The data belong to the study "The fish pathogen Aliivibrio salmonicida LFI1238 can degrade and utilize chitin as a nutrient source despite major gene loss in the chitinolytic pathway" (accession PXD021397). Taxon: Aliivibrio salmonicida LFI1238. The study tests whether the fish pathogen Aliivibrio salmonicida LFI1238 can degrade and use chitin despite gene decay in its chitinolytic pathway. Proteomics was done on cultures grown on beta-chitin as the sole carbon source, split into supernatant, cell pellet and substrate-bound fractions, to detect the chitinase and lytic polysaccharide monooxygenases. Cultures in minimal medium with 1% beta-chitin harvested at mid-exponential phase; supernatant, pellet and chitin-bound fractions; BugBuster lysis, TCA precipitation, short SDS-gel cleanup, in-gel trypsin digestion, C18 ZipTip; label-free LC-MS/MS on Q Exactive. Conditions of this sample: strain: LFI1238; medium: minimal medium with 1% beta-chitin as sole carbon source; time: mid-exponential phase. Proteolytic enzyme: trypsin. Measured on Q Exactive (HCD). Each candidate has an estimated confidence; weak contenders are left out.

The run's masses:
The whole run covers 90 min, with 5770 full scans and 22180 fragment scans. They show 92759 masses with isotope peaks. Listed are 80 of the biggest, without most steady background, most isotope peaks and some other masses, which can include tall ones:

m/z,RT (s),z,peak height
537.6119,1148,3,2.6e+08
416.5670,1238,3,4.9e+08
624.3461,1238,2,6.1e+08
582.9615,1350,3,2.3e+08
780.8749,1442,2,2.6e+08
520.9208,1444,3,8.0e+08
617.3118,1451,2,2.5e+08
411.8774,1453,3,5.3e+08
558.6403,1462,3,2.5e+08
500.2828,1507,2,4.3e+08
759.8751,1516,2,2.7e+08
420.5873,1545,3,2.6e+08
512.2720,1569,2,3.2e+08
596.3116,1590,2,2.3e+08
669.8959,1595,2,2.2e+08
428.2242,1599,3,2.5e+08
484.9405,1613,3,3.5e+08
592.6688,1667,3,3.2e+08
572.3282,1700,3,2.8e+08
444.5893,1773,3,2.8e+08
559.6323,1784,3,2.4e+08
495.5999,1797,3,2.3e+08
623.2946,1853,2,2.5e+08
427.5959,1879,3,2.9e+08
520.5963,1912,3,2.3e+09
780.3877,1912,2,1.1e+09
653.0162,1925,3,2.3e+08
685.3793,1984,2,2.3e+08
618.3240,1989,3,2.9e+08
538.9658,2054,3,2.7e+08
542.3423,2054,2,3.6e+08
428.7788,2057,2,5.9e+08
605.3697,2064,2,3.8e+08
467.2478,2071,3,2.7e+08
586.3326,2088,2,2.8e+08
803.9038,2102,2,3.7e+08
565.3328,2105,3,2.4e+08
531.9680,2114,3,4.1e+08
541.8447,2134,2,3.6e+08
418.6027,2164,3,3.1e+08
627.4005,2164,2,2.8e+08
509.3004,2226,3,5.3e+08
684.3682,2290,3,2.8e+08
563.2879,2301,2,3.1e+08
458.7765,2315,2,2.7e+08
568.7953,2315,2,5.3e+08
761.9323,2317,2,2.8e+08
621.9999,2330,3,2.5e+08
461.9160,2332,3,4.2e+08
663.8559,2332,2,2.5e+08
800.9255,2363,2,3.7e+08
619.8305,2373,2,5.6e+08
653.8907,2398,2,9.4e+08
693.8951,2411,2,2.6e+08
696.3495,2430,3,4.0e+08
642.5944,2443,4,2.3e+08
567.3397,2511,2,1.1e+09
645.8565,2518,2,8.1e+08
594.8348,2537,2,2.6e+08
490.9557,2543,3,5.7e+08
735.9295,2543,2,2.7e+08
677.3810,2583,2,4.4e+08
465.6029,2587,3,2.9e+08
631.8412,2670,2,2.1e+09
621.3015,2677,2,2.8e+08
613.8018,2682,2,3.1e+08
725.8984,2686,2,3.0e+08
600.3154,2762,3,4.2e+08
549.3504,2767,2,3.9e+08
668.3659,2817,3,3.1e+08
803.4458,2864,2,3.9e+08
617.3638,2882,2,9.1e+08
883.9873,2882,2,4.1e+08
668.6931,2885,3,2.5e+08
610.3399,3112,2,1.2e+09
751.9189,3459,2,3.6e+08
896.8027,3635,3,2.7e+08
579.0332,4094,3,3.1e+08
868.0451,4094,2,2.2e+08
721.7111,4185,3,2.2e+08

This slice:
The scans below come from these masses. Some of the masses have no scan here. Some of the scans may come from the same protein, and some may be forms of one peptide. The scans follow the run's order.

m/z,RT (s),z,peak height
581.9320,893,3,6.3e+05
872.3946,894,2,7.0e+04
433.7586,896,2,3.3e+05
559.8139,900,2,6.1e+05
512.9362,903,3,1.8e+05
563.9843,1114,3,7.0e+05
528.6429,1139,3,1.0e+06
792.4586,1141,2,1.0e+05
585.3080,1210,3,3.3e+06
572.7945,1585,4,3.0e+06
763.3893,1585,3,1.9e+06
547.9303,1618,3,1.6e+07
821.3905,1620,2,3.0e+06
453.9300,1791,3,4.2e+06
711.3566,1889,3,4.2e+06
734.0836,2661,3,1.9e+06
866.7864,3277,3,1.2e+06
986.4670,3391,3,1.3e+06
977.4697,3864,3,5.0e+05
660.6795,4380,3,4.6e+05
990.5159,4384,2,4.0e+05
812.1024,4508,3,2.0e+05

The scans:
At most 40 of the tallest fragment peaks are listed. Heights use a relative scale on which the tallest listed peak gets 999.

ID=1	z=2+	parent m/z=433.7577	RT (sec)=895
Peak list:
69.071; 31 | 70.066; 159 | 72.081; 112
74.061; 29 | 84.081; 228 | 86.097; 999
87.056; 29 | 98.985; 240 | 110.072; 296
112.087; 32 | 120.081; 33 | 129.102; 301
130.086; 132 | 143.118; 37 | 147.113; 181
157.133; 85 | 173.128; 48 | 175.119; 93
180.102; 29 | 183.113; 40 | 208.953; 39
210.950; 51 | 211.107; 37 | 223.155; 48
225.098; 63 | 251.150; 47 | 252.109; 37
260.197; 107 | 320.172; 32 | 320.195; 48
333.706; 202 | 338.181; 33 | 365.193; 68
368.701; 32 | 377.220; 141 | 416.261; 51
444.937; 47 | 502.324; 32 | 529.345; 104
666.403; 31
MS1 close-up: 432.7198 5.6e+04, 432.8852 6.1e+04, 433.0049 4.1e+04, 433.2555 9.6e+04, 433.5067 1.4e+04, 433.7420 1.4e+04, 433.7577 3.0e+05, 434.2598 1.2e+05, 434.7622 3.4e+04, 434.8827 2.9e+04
Fragment ions: imm. K-NH3 = 84.081; imm. L/I = 86.097; imm. N = 87.056; imm. H = 110.072; y1-H2O = 129.102; y1-NH3 = 130.086; y1 = 147.113; b2-NH3 = 211.107; HI-CO internal = 223.155; HI internal = 251.150; NH internal = 252.109; y2 = 260.197; y5++ = 320.195; b3 = 365.193; y6-NH3++ = 368.701; y6++ = 377.220; y4 = 502.324
Suggested sequence: INHIELK (prob. 0.99)

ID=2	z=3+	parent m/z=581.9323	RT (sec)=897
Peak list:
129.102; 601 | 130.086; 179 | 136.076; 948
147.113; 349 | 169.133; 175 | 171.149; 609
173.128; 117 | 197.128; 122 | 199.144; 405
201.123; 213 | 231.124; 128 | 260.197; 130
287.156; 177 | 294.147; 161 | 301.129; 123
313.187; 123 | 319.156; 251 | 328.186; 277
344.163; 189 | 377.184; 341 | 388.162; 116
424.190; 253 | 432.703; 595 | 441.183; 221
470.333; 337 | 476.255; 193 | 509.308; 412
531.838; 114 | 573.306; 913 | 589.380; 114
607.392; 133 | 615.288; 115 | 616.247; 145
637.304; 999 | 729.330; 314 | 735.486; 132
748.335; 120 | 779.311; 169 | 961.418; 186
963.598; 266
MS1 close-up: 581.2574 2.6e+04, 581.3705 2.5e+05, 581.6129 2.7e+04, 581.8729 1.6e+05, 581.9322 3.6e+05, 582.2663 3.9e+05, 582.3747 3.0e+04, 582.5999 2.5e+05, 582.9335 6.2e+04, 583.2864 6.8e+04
Fragment ions: y1-H2O = 129.102; y1-NH3 = 130.086; imm. Y = 136.076; y1 = 147.113; a2 = 173.128; b2 = 201.123; y5-CH4SO++ = 287.156; y2 = 294.147; y5++ = 319.156; PVM[+15.9949] internal = 344.163; y3-CH4SO = 377.184; SYH internal = 388.162; y3 = 441.183; y4-CH4SO = 476.255; y5-CH4SO = 573.306; b5 = 615.288; y5 = 637.304; b6 = 729.330; y6-NH3 = 748.335; b8-H2O = 961.418
Suggested sequence: ISYHNNYSQPVM[+15.9949]M[+15.9949]K (prob. 0.99)

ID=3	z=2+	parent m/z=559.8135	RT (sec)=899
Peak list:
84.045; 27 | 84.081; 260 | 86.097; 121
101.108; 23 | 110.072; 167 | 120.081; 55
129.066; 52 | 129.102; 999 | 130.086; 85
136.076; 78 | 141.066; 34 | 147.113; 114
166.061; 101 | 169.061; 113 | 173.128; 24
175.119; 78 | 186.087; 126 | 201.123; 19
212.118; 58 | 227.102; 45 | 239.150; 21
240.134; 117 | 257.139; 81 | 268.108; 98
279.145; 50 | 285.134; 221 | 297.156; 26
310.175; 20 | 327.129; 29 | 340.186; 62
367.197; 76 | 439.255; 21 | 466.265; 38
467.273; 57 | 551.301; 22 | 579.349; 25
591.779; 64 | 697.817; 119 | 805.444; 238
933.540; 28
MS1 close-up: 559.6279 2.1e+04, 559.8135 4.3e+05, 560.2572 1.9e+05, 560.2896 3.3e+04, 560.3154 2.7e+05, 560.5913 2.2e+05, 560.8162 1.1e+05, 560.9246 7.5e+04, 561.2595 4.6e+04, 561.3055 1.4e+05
Fragment ions: imm. E-H2O = 84.045; imm. K-NH3 = 84.081; imm. L/I = 86.097; imm. K = 101.108; y1-H2O = 129.102; y1-NH3 = 130.086; imm. Y = 136.076; y1 = 147.113; b2-NH3 = 169.061; b2 = 186.087; b3-NH3 = 297.156; y2 = 310.175; PEL internal = 340.186; y3 = 367.197; PELV internal = 439.255; y4 = 466.265; y8++ = 467.273; parent-NH3++ = 551.301; y5 = 579.349; y7 = 805.444; y8 = 933.540
Suggested sequence: GQKPELVGYK (prob. 0.99)

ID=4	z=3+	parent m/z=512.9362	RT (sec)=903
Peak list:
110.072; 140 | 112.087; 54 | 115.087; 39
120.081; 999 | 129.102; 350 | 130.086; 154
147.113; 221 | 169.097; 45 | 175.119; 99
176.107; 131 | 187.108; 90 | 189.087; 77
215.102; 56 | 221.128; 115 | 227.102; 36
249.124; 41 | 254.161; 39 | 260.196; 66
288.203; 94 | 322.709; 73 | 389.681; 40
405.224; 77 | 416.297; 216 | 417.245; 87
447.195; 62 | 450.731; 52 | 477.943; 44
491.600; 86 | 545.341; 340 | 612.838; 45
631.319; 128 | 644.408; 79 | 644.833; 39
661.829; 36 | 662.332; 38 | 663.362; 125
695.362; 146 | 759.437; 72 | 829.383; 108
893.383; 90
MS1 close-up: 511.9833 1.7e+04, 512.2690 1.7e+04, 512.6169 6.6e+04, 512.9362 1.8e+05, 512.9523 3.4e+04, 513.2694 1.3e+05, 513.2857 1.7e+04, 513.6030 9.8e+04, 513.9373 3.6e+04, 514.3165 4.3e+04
Fragment ions: imm. R-NH3 = 112.087; imm. F = 120.081; y1-H2O = 129.102; y1-NH3 = 130.086; y1 = 147.113; DV-CO internal = 187.108; DV internal = 215.102; a2 = 221.128; PE internal = 227.102; b2 = 249.124; RP internal = 254.161; y5++ = 322.709; b6++ = 389.681; b3 = 405.224; y3 = 416.297; b7++ = 447.195; parent-CH4SO+++ = 491.600; y4 = 545.341; y10-CH4SO++ = 612.838; b5 = 631.319; y5 = 644.408; y10++ = 644.833; y11-CH4SO++ = 663.362; y11++ = 695.362; y6 = 759.437; b7-CH4SO = 829.383; b7 = 893.383
Suggested sequence: FTRPEM[+15.9949]DVEIRK (prob. 0.90)

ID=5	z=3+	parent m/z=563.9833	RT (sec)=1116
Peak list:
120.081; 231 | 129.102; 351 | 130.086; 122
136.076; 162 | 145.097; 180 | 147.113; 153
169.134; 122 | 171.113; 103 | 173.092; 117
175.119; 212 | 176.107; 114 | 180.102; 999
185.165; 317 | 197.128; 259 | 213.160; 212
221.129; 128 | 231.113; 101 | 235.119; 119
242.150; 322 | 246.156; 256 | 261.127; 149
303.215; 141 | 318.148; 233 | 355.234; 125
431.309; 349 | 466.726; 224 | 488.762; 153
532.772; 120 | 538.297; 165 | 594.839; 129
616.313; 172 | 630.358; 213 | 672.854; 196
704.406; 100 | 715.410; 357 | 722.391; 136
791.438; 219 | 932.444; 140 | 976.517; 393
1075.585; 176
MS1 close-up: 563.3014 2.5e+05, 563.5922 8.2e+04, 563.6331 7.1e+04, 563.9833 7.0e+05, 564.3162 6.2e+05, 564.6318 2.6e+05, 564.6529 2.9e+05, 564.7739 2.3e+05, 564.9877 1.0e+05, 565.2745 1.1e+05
Fragment ions: y1-H2O = 129.102; y1-NH3 = 130.086; y1 = 147.113; b2-CH4SO = 197.128; GLA internal = 242.150; b2 = 261.127; y2 = 303.215; b3 = 318.148; GLAL internal = 355.234; y3 = 431.309; y9++ = 488.762; y10++ = 538.297; y11++ = 594.839; y12++ = 630.358; y6 = 704.406; y14++ = 715.410; y7 = 791.438; y9 = 976.517; y10 = 1075.585
Suggested sequence: LM[+15.9949]GLALVGQSSADKRK (prob. 0.99)

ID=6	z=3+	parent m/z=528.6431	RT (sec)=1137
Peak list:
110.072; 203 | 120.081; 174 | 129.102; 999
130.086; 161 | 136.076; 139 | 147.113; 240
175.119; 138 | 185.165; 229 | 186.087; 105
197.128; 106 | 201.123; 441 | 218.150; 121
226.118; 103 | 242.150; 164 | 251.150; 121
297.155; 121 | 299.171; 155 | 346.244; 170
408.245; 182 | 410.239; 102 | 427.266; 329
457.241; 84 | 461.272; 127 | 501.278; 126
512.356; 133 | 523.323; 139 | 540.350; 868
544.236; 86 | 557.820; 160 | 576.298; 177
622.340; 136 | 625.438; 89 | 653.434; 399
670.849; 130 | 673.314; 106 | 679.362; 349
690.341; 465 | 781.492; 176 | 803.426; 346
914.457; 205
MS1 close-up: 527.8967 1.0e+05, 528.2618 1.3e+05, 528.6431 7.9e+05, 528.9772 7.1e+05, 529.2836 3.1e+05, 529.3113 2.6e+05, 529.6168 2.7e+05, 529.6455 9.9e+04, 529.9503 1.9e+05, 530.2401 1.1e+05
Fragment ions: y1-H2O = 129.102; y1-NH3 = 130.086; y1 = 147.113; GQ internal = 186.087; y2-NH3 = 201.123; y2 = 218.150; QL internal = 242.150; b3-NH3 = 297.155; GQL internal = 299.171; y3 = 346.244; b4-NH3 = 410.239; b4 = 427.266; y8-H2O++ = 457.241; y4 = 461.272; a5 = 512.356; b5-NH3 = 523.323; b5 = 540.350; y5 = 576.298; a6 = 625.438; b6 = 653.434; y6-NH3 = 673.314; y6 = 690.341; b7 = 781.492; y7 = 803.426; y8-NH3 = 914.457
Suggested sequence: KGQLLIQLNDDKAK (prob. 0.99)

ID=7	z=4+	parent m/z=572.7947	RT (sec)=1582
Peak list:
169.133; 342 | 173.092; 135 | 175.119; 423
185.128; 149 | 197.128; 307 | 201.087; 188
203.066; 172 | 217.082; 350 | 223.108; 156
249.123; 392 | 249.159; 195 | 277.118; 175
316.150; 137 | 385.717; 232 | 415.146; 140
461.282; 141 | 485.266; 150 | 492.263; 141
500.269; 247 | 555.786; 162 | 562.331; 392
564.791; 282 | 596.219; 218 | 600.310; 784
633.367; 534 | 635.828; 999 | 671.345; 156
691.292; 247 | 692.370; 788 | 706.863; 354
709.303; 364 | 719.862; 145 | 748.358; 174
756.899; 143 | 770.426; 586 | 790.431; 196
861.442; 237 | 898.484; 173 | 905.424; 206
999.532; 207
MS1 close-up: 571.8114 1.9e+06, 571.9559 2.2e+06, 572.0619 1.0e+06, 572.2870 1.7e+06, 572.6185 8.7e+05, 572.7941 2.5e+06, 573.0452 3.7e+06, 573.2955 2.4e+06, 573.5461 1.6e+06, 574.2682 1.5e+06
Fragment ions: PV-CO internal = 169.133; AT internal = 173.092; y1 = 175.119; LA internal = 185.128; PV internal = 197.128; AE internal = 201.087; SE internal = 217.082; a2 = 223.108; y7++ = 385.717; y4 = 461.282; y9++ = 500.269; y10-H2O++ = 555.786; y5 = 562.331; y10++ = 564.791; b5 = 596.219; y11++ = 600.310; y6 = 633.367; y12++ = 635.828; b6-H2O = 691.292; y13++ = 692.370; b6 = 709.303; y7 = 770.426; y15++ = 790.431; y8 = 898.484; b8 = 905.424; y9 = 999.532
Suggested sequence: YSETDLPVLAAETQHATASKR (prob. 0.99)

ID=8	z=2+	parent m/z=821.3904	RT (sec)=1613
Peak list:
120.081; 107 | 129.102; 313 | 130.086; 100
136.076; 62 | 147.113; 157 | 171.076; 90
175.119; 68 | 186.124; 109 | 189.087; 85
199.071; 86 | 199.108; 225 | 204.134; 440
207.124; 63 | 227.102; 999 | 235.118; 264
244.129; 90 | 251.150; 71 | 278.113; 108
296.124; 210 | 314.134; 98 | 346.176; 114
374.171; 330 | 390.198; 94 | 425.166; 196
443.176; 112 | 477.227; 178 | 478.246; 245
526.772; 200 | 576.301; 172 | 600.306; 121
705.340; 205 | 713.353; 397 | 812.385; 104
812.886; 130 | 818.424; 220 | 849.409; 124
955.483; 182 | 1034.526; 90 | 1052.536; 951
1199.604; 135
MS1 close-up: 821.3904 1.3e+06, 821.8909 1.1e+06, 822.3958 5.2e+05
Fragment ions: imm. F = 120.081; y1-H2O = 129.102; y1-NH3 = 130.086; y1 = 147.113; y2-H2O = 186.124; a2 = 189.087; b2-H2O = 199.071; PE-CO internal = 199.108; y2 = 204.134; PH-CO internal = 207.124; PE internal = 227.102; PH internal = 235.118; VSG internal = 244.129; HL internal = 251.150; b3-H2O = 296.124; b3 = 314.134; PEF internal = 374.171; y4 = 390.198; b4-H2O = 425.166; b4 = 443.176; y5 = 477.227; y9++ = 478.246; y10++ = 526.772; y6 = 576.301; y11++ = 600.306; y7 = 705.340; y13++ = 713.353; parent-H2O++ = 812.385; parent-H2O++ isotope = 812.886; y8 = 818.424; y9 = 955.483; y10-H2O = 1034.526; y10 = 1052.536; y11 = 1199.604
Suggested sequence: ESPEFPHLEVSGEGK (prob. 0.99)

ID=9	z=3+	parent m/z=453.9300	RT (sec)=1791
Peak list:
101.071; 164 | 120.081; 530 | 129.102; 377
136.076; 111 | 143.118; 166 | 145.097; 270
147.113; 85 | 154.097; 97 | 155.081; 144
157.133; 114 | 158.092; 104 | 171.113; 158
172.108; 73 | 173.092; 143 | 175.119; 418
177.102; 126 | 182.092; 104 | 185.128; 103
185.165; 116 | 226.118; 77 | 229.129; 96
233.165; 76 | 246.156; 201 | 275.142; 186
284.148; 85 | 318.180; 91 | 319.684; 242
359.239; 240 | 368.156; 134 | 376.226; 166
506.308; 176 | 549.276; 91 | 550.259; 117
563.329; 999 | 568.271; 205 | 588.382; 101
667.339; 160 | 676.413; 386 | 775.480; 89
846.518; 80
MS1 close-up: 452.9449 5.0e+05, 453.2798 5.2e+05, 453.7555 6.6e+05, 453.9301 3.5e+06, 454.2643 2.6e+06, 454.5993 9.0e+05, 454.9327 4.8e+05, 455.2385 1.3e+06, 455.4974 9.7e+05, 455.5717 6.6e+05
Fragment ions: a1 = 101.071; imm. F = 120.081; AV-CO internal = 143.118; LA-CO internal = 157.133; y1-NH3 = 158.092; AV internal = 171.113; a2 = 172.108; y1 = 175.119; b2-H2O = 182.092; LA internal = 185.128; y2-NH3 = 229.129; y2 = 246.156; b6-H2O++ = 284.148; IGF internal = 318.180; y3 = 359.239; b4-H2O = 368.156; y4 = 506.308; y5 = 563.329; b6-NH3 = 568.271; b7-NH3 = 667.339; y6 = 676.413; y7 = 775.480; y8 = 846.518
Suggested sequence: QAADKAVIGFLAR (prob. 0.99)

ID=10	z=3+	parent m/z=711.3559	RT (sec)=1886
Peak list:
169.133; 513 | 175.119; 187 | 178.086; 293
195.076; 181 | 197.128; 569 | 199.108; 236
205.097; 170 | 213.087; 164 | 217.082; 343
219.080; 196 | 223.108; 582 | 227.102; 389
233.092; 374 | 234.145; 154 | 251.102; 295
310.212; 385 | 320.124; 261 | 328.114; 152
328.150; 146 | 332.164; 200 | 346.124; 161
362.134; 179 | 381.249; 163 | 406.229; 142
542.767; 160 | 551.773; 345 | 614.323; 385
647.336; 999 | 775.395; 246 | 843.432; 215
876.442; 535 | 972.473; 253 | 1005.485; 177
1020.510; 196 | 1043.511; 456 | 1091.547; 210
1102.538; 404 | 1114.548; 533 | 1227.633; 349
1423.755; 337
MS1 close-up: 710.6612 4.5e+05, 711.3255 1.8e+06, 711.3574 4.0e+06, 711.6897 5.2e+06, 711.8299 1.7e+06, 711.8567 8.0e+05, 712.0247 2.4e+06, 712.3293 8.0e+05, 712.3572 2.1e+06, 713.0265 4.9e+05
Against scan 7, this peptide measures about 156.10 Da lighter. Shifted by that mass: that scan's y5 to 406.229 (y4 here), y7 to 614.323 (y6 here), y9 to 843.432 (y8 here).
Fragment ions: a2 = 223.108; b2-H2O = 233.092; y2 = 234.145; b2 = 251.102; LPV internal = 310.212; ETD-H2O internal = 328.114; ETD internal = 346.124; b3-H2O = 362.134; PVLA internal = 381.249; y4 = 406.229; y6 = 614.323; y8 = 843.432; y9 = 972.473; y10 = 1043.511; y11 = 1114.548; y12 = 1227.633; y14 = 1423.755
Suggested sequence: YSETDLPVLAAETQHATASK (prob. 0.99)

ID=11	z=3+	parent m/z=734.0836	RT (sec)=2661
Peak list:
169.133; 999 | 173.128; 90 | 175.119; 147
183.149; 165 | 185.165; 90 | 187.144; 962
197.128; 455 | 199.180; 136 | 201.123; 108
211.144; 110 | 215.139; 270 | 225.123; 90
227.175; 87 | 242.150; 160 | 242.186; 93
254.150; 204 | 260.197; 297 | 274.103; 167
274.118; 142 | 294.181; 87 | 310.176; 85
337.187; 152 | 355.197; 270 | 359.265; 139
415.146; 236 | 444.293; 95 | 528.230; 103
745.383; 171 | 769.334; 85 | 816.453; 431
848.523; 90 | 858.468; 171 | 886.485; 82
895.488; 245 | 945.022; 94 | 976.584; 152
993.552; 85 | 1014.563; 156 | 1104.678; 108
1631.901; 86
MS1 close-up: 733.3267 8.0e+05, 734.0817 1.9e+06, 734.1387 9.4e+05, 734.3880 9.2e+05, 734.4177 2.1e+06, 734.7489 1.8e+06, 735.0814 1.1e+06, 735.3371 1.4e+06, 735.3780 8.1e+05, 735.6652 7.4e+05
Fragment ions: LP-CO internal = 183.149; a2 = 187.144; b2-H2O = 197.128; LP internal = 211.144; b2 = 215.139; y2-H2O = 242.186; PVG internal = 254.150; y2 = 260.197; b3-H2O = 294.181; PVGT internal = 355.197; y3 = 359.265; PSDD internal = 415.146; PSDDI internal = 528.230; y14++ = 816.453; y7 = 848.523; y15-NH3++ = 858.468; y16-H2O++ = 886.485; y16++ = 895.488; y17++ = 945.022; y8 = 976.584; y18++ = 993.552; y9 = 1104.678; y14 = 1631.901
Suggested sequence: TLPVGTPSDDIKQQFTLVLK (prob. 0.90)

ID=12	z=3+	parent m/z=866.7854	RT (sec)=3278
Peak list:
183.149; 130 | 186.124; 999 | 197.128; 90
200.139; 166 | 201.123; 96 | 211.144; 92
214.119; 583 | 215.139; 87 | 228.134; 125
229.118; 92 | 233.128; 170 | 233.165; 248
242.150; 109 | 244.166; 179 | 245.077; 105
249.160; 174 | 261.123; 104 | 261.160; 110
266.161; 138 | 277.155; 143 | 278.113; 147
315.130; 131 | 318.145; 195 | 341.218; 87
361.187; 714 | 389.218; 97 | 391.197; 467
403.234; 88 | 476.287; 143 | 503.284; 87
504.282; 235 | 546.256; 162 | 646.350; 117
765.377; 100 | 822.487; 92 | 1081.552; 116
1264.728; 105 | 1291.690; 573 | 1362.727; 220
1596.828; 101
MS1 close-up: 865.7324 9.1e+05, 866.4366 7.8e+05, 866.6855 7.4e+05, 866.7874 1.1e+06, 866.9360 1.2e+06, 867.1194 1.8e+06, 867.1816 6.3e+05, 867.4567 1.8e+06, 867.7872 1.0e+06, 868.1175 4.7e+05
Fragment ions: PL-CO internal = 183.149; a2 = 186.124; LT-H2O internal = 197.128; LS internal = 201.123; PL internal = 211.144; b2 = 214.119; LT internal = 215.139; DL internal = 229.118; FI-CO internal = 233.165; IQ internal = 242.150; FI internal = 261.160; QAD internal = 315.130; b3 = 361.187; FIQ internal = 389.218; KFD internal = 391.197; y4 = 503.284; y11++ = 646.350; y6 = 765.377; y9 = 1081.552; y11 = 1291.690; y12 = 1362.727; y14 = 1596.828
Suggested sequence: NVFIQADLTSFAPLSTKFDDQLK (prob. 0.90)

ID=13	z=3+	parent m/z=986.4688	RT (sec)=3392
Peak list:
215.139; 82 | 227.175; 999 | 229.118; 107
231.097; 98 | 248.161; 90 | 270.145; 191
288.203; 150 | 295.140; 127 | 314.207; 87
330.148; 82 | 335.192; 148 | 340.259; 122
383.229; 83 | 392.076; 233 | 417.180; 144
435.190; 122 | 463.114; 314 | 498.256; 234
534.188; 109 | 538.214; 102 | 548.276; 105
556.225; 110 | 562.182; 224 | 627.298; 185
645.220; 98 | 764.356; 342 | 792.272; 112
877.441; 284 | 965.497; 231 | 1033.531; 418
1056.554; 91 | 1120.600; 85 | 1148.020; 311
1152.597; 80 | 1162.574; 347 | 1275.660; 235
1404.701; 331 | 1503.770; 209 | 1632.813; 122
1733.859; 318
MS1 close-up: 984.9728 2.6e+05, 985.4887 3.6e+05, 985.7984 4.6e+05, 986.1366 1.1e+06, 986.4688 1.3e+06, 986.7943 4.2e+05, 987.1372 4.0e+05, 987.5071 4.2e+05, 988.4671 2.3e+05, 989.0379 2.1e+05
Fragment ions: nothing assigned
Suggested sequence: no confident match

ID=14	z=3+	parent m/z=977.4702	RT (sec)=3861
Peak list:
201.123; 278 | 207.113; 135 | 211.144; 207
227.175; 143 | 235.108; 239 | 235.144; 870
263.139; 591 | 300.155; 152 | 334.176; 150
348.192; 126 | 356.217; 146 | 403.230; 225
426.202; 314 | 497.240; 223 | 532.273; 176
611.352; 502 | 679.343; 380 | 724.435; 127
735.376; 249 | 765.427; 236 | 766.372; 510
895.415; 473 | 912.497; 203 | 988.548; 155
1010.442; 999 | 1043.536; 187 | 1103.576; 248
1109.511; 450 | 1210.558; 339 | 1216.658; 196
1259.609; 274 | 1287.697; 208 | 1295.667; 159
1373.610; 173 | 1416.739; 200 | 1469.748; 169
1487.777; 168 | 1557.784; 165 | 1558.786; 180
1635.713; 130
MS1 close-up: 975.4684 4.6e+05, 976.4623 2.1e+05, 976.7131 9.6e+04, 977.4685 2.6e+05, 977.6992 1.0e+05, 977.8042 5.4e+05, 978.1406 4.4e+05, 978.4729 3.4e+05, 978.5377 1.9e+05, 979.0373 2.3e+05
Fragment ions: LS internal = 201.123; YA-CO internal = 207.113; LL internal = 227.175; YA internal = 235.108; a2 = 235.144; b2 = 263.139; VYA internal = 334.176; YAL internal = 348.192; y3 = 403.230; b3 = 426.202; b4 = 497.240; y4 = 532.273; y5 = 679.343; y6 = 766.372; y7 = 895.415; y8 = 1010.442; y9 = 1109.511; y10 = 1210.558; y11 = 1373.610; b13 = 1557.784; b13 isotope = 1558.786; y13 = 1635.713
Suggested sequence: YVYALSLLDKEFDYTVDESFELDR (prob. 0.99)

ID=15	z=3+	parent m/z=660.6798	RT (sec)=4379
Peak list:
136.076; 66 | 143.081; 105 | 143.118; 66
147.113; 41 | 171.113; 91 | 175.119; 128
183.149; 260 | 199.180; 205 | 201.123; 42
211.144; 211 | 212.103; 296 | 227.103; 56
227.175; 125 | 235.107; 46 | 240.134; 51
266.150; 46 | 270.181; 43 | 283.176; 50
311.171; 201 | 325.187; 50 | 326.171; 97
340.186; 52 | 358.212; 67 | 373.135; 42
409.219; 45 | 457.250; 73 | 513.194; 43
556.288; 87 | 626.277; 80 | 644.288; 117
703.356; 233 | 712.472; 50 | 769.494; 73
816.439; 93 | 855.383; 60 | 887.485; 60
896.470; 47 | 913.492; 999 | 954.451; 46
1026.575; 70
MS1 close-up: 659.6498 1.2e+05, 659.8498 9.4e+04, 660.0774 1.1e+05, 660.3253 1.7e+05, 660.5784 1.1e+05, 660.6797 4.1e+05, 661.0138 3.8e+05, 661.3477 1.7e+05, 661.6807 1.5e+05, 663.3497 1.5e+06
Fragment ions: b2 = 143.081; y1 = 175.119; IP-CO internal = 183.149; SI internal = 201.123; IP internal = 211.144; PN internal = 212.103; FS internal = 235.107; PNV internal = 311.171; IPN internal = 325.187; PLF internal = 358.212; AADD internal = 373.135; y3 = 409.219; y7++ = 457.250; b6-H2O = 513.194; y4 = 556.288; b7-H2O = 626.277; b7 = 644.288; y5 = 703.356; y6 = 816.439; b9 = 855.383; y7-NH3 = 896.470; y7 = 913.492; b10 = 954.451; y8 = 1026.575
Suggested sequence: AAADDSIPNVLPLFFSFR (prob. 0.99)

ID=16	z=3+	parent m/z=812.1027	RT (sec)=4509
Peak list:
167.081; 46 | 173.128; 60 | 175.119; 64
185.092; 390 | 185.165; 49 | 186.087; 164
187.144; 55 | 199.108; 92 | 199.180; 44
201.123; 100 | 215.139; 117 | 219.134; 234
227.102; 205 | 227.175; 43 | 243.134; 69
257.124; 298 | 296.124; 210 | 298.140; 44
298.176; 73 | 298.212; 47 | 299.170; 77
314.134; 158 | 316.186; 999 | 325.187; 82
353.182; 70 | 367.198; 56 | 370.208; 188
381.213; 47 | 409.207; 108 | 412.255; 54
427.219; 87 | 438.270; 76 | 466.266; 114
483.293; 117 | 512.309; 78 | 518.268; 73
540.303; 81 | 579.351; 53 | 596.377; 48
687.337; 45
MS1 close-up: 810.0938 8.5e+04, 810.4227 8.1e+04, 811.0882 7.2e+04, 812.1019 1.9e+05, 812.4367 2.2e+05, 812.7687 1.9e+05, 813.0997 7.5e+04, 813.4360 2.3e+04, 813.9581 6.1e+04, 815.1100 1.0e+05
Fragment ions: nothing assigned
Suggested sequence: not identified

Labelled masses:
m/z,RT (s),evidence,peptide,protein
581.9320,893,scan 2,ISYHNNYSQPVM[+15.9949]M[+15.9949]K,Exported protein (B6EKP9)
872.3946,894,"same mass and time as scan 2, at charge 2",ISYHNNYSQPVM[+15.9949]M[+15.9949]K,Exported protein (B6EKP9)
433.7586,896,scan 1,INHIELK,Exported protein (B6EKP9)
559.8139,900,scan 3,GQKPELVGYK,Exported protein (B6EKP9)
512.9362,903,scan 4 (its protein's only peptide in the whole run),FTRPEM[+15.9949]DVEIRK,cfxP (rests on one peptide)
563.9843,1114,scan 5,LM[+15.9949]GLALVGQSSADKRK,Metallopeptidase (B6EGV8)
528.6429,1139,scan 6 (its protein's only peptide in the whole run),KGQLLIQLNDDKAK,"Secretion protein, HlyD family (B6EH66) (rests on one peptide)"
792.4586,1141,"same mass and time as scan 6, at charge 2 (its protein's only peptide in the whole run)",KGQLLIQLNDDKAK,"Secretion protein, HlyD family (B6EH66) (rests on one peptide)"
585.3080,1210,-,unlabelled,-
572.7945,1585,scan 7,YSETDLPVLAAETQHATASKR,prc
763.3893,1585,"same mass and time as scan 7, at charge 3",YSETDLPVLAAETQHATASKR,prc
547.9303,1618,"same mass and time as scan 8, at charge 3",ESPEFPHLEVSGEGK,Exported protein (B6EKP9)
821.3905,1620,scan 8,ESPEFPHLEVSGEGK,Exported protein (B6EKP9)
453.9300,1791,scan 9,QAADKAVIGFLAR,Exported protein (B6EKP9)
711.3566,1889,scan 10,YSETDLPVLAAETQHATASK,prc
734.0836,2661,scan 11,TLPVGTPSDDIKQQFTLVLK,Metallopeptidase (B6EGV8)
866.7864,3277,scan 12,NVFIQADLTSFAPLSTKFDDQLK,prc
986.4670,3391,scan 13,unlabelled,-
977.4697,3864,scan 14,YVYALSLLDKEFDYTVDESFELDR,prc
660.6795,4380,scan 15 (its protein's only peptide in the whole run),AAADDSIPNVLPLFFSFR,cydA (rests on one peptide)
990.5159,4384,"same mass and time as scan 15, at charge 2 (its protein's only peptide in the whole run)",AAADDSIPNVLPLFFSFR,cydA (rests on one peptide)
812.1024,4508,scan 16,unlabelled,-

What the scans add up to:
- Scans 1, 2, 3, 8 and 9: 5 peptides of Exported protein (VSAL_I2545, B6EKP9). These scans cover residues 21-35, 61-73, 100-109, 139-145 and 185-198 of its 231 residues.
- Scans 5 and 11: 2 peptides of Metallopeptidase (VSAL_I2990, B6EGV8). These scans cover residues 159-174 and 412-431 of its 597 residues.
- Scans 7, 10, 12 and 14: 4 peptides of Tail-specific protease (prc, B6ELC6). These scans cover residues 32-52, 88-110 and 132-155 of its 672 residues.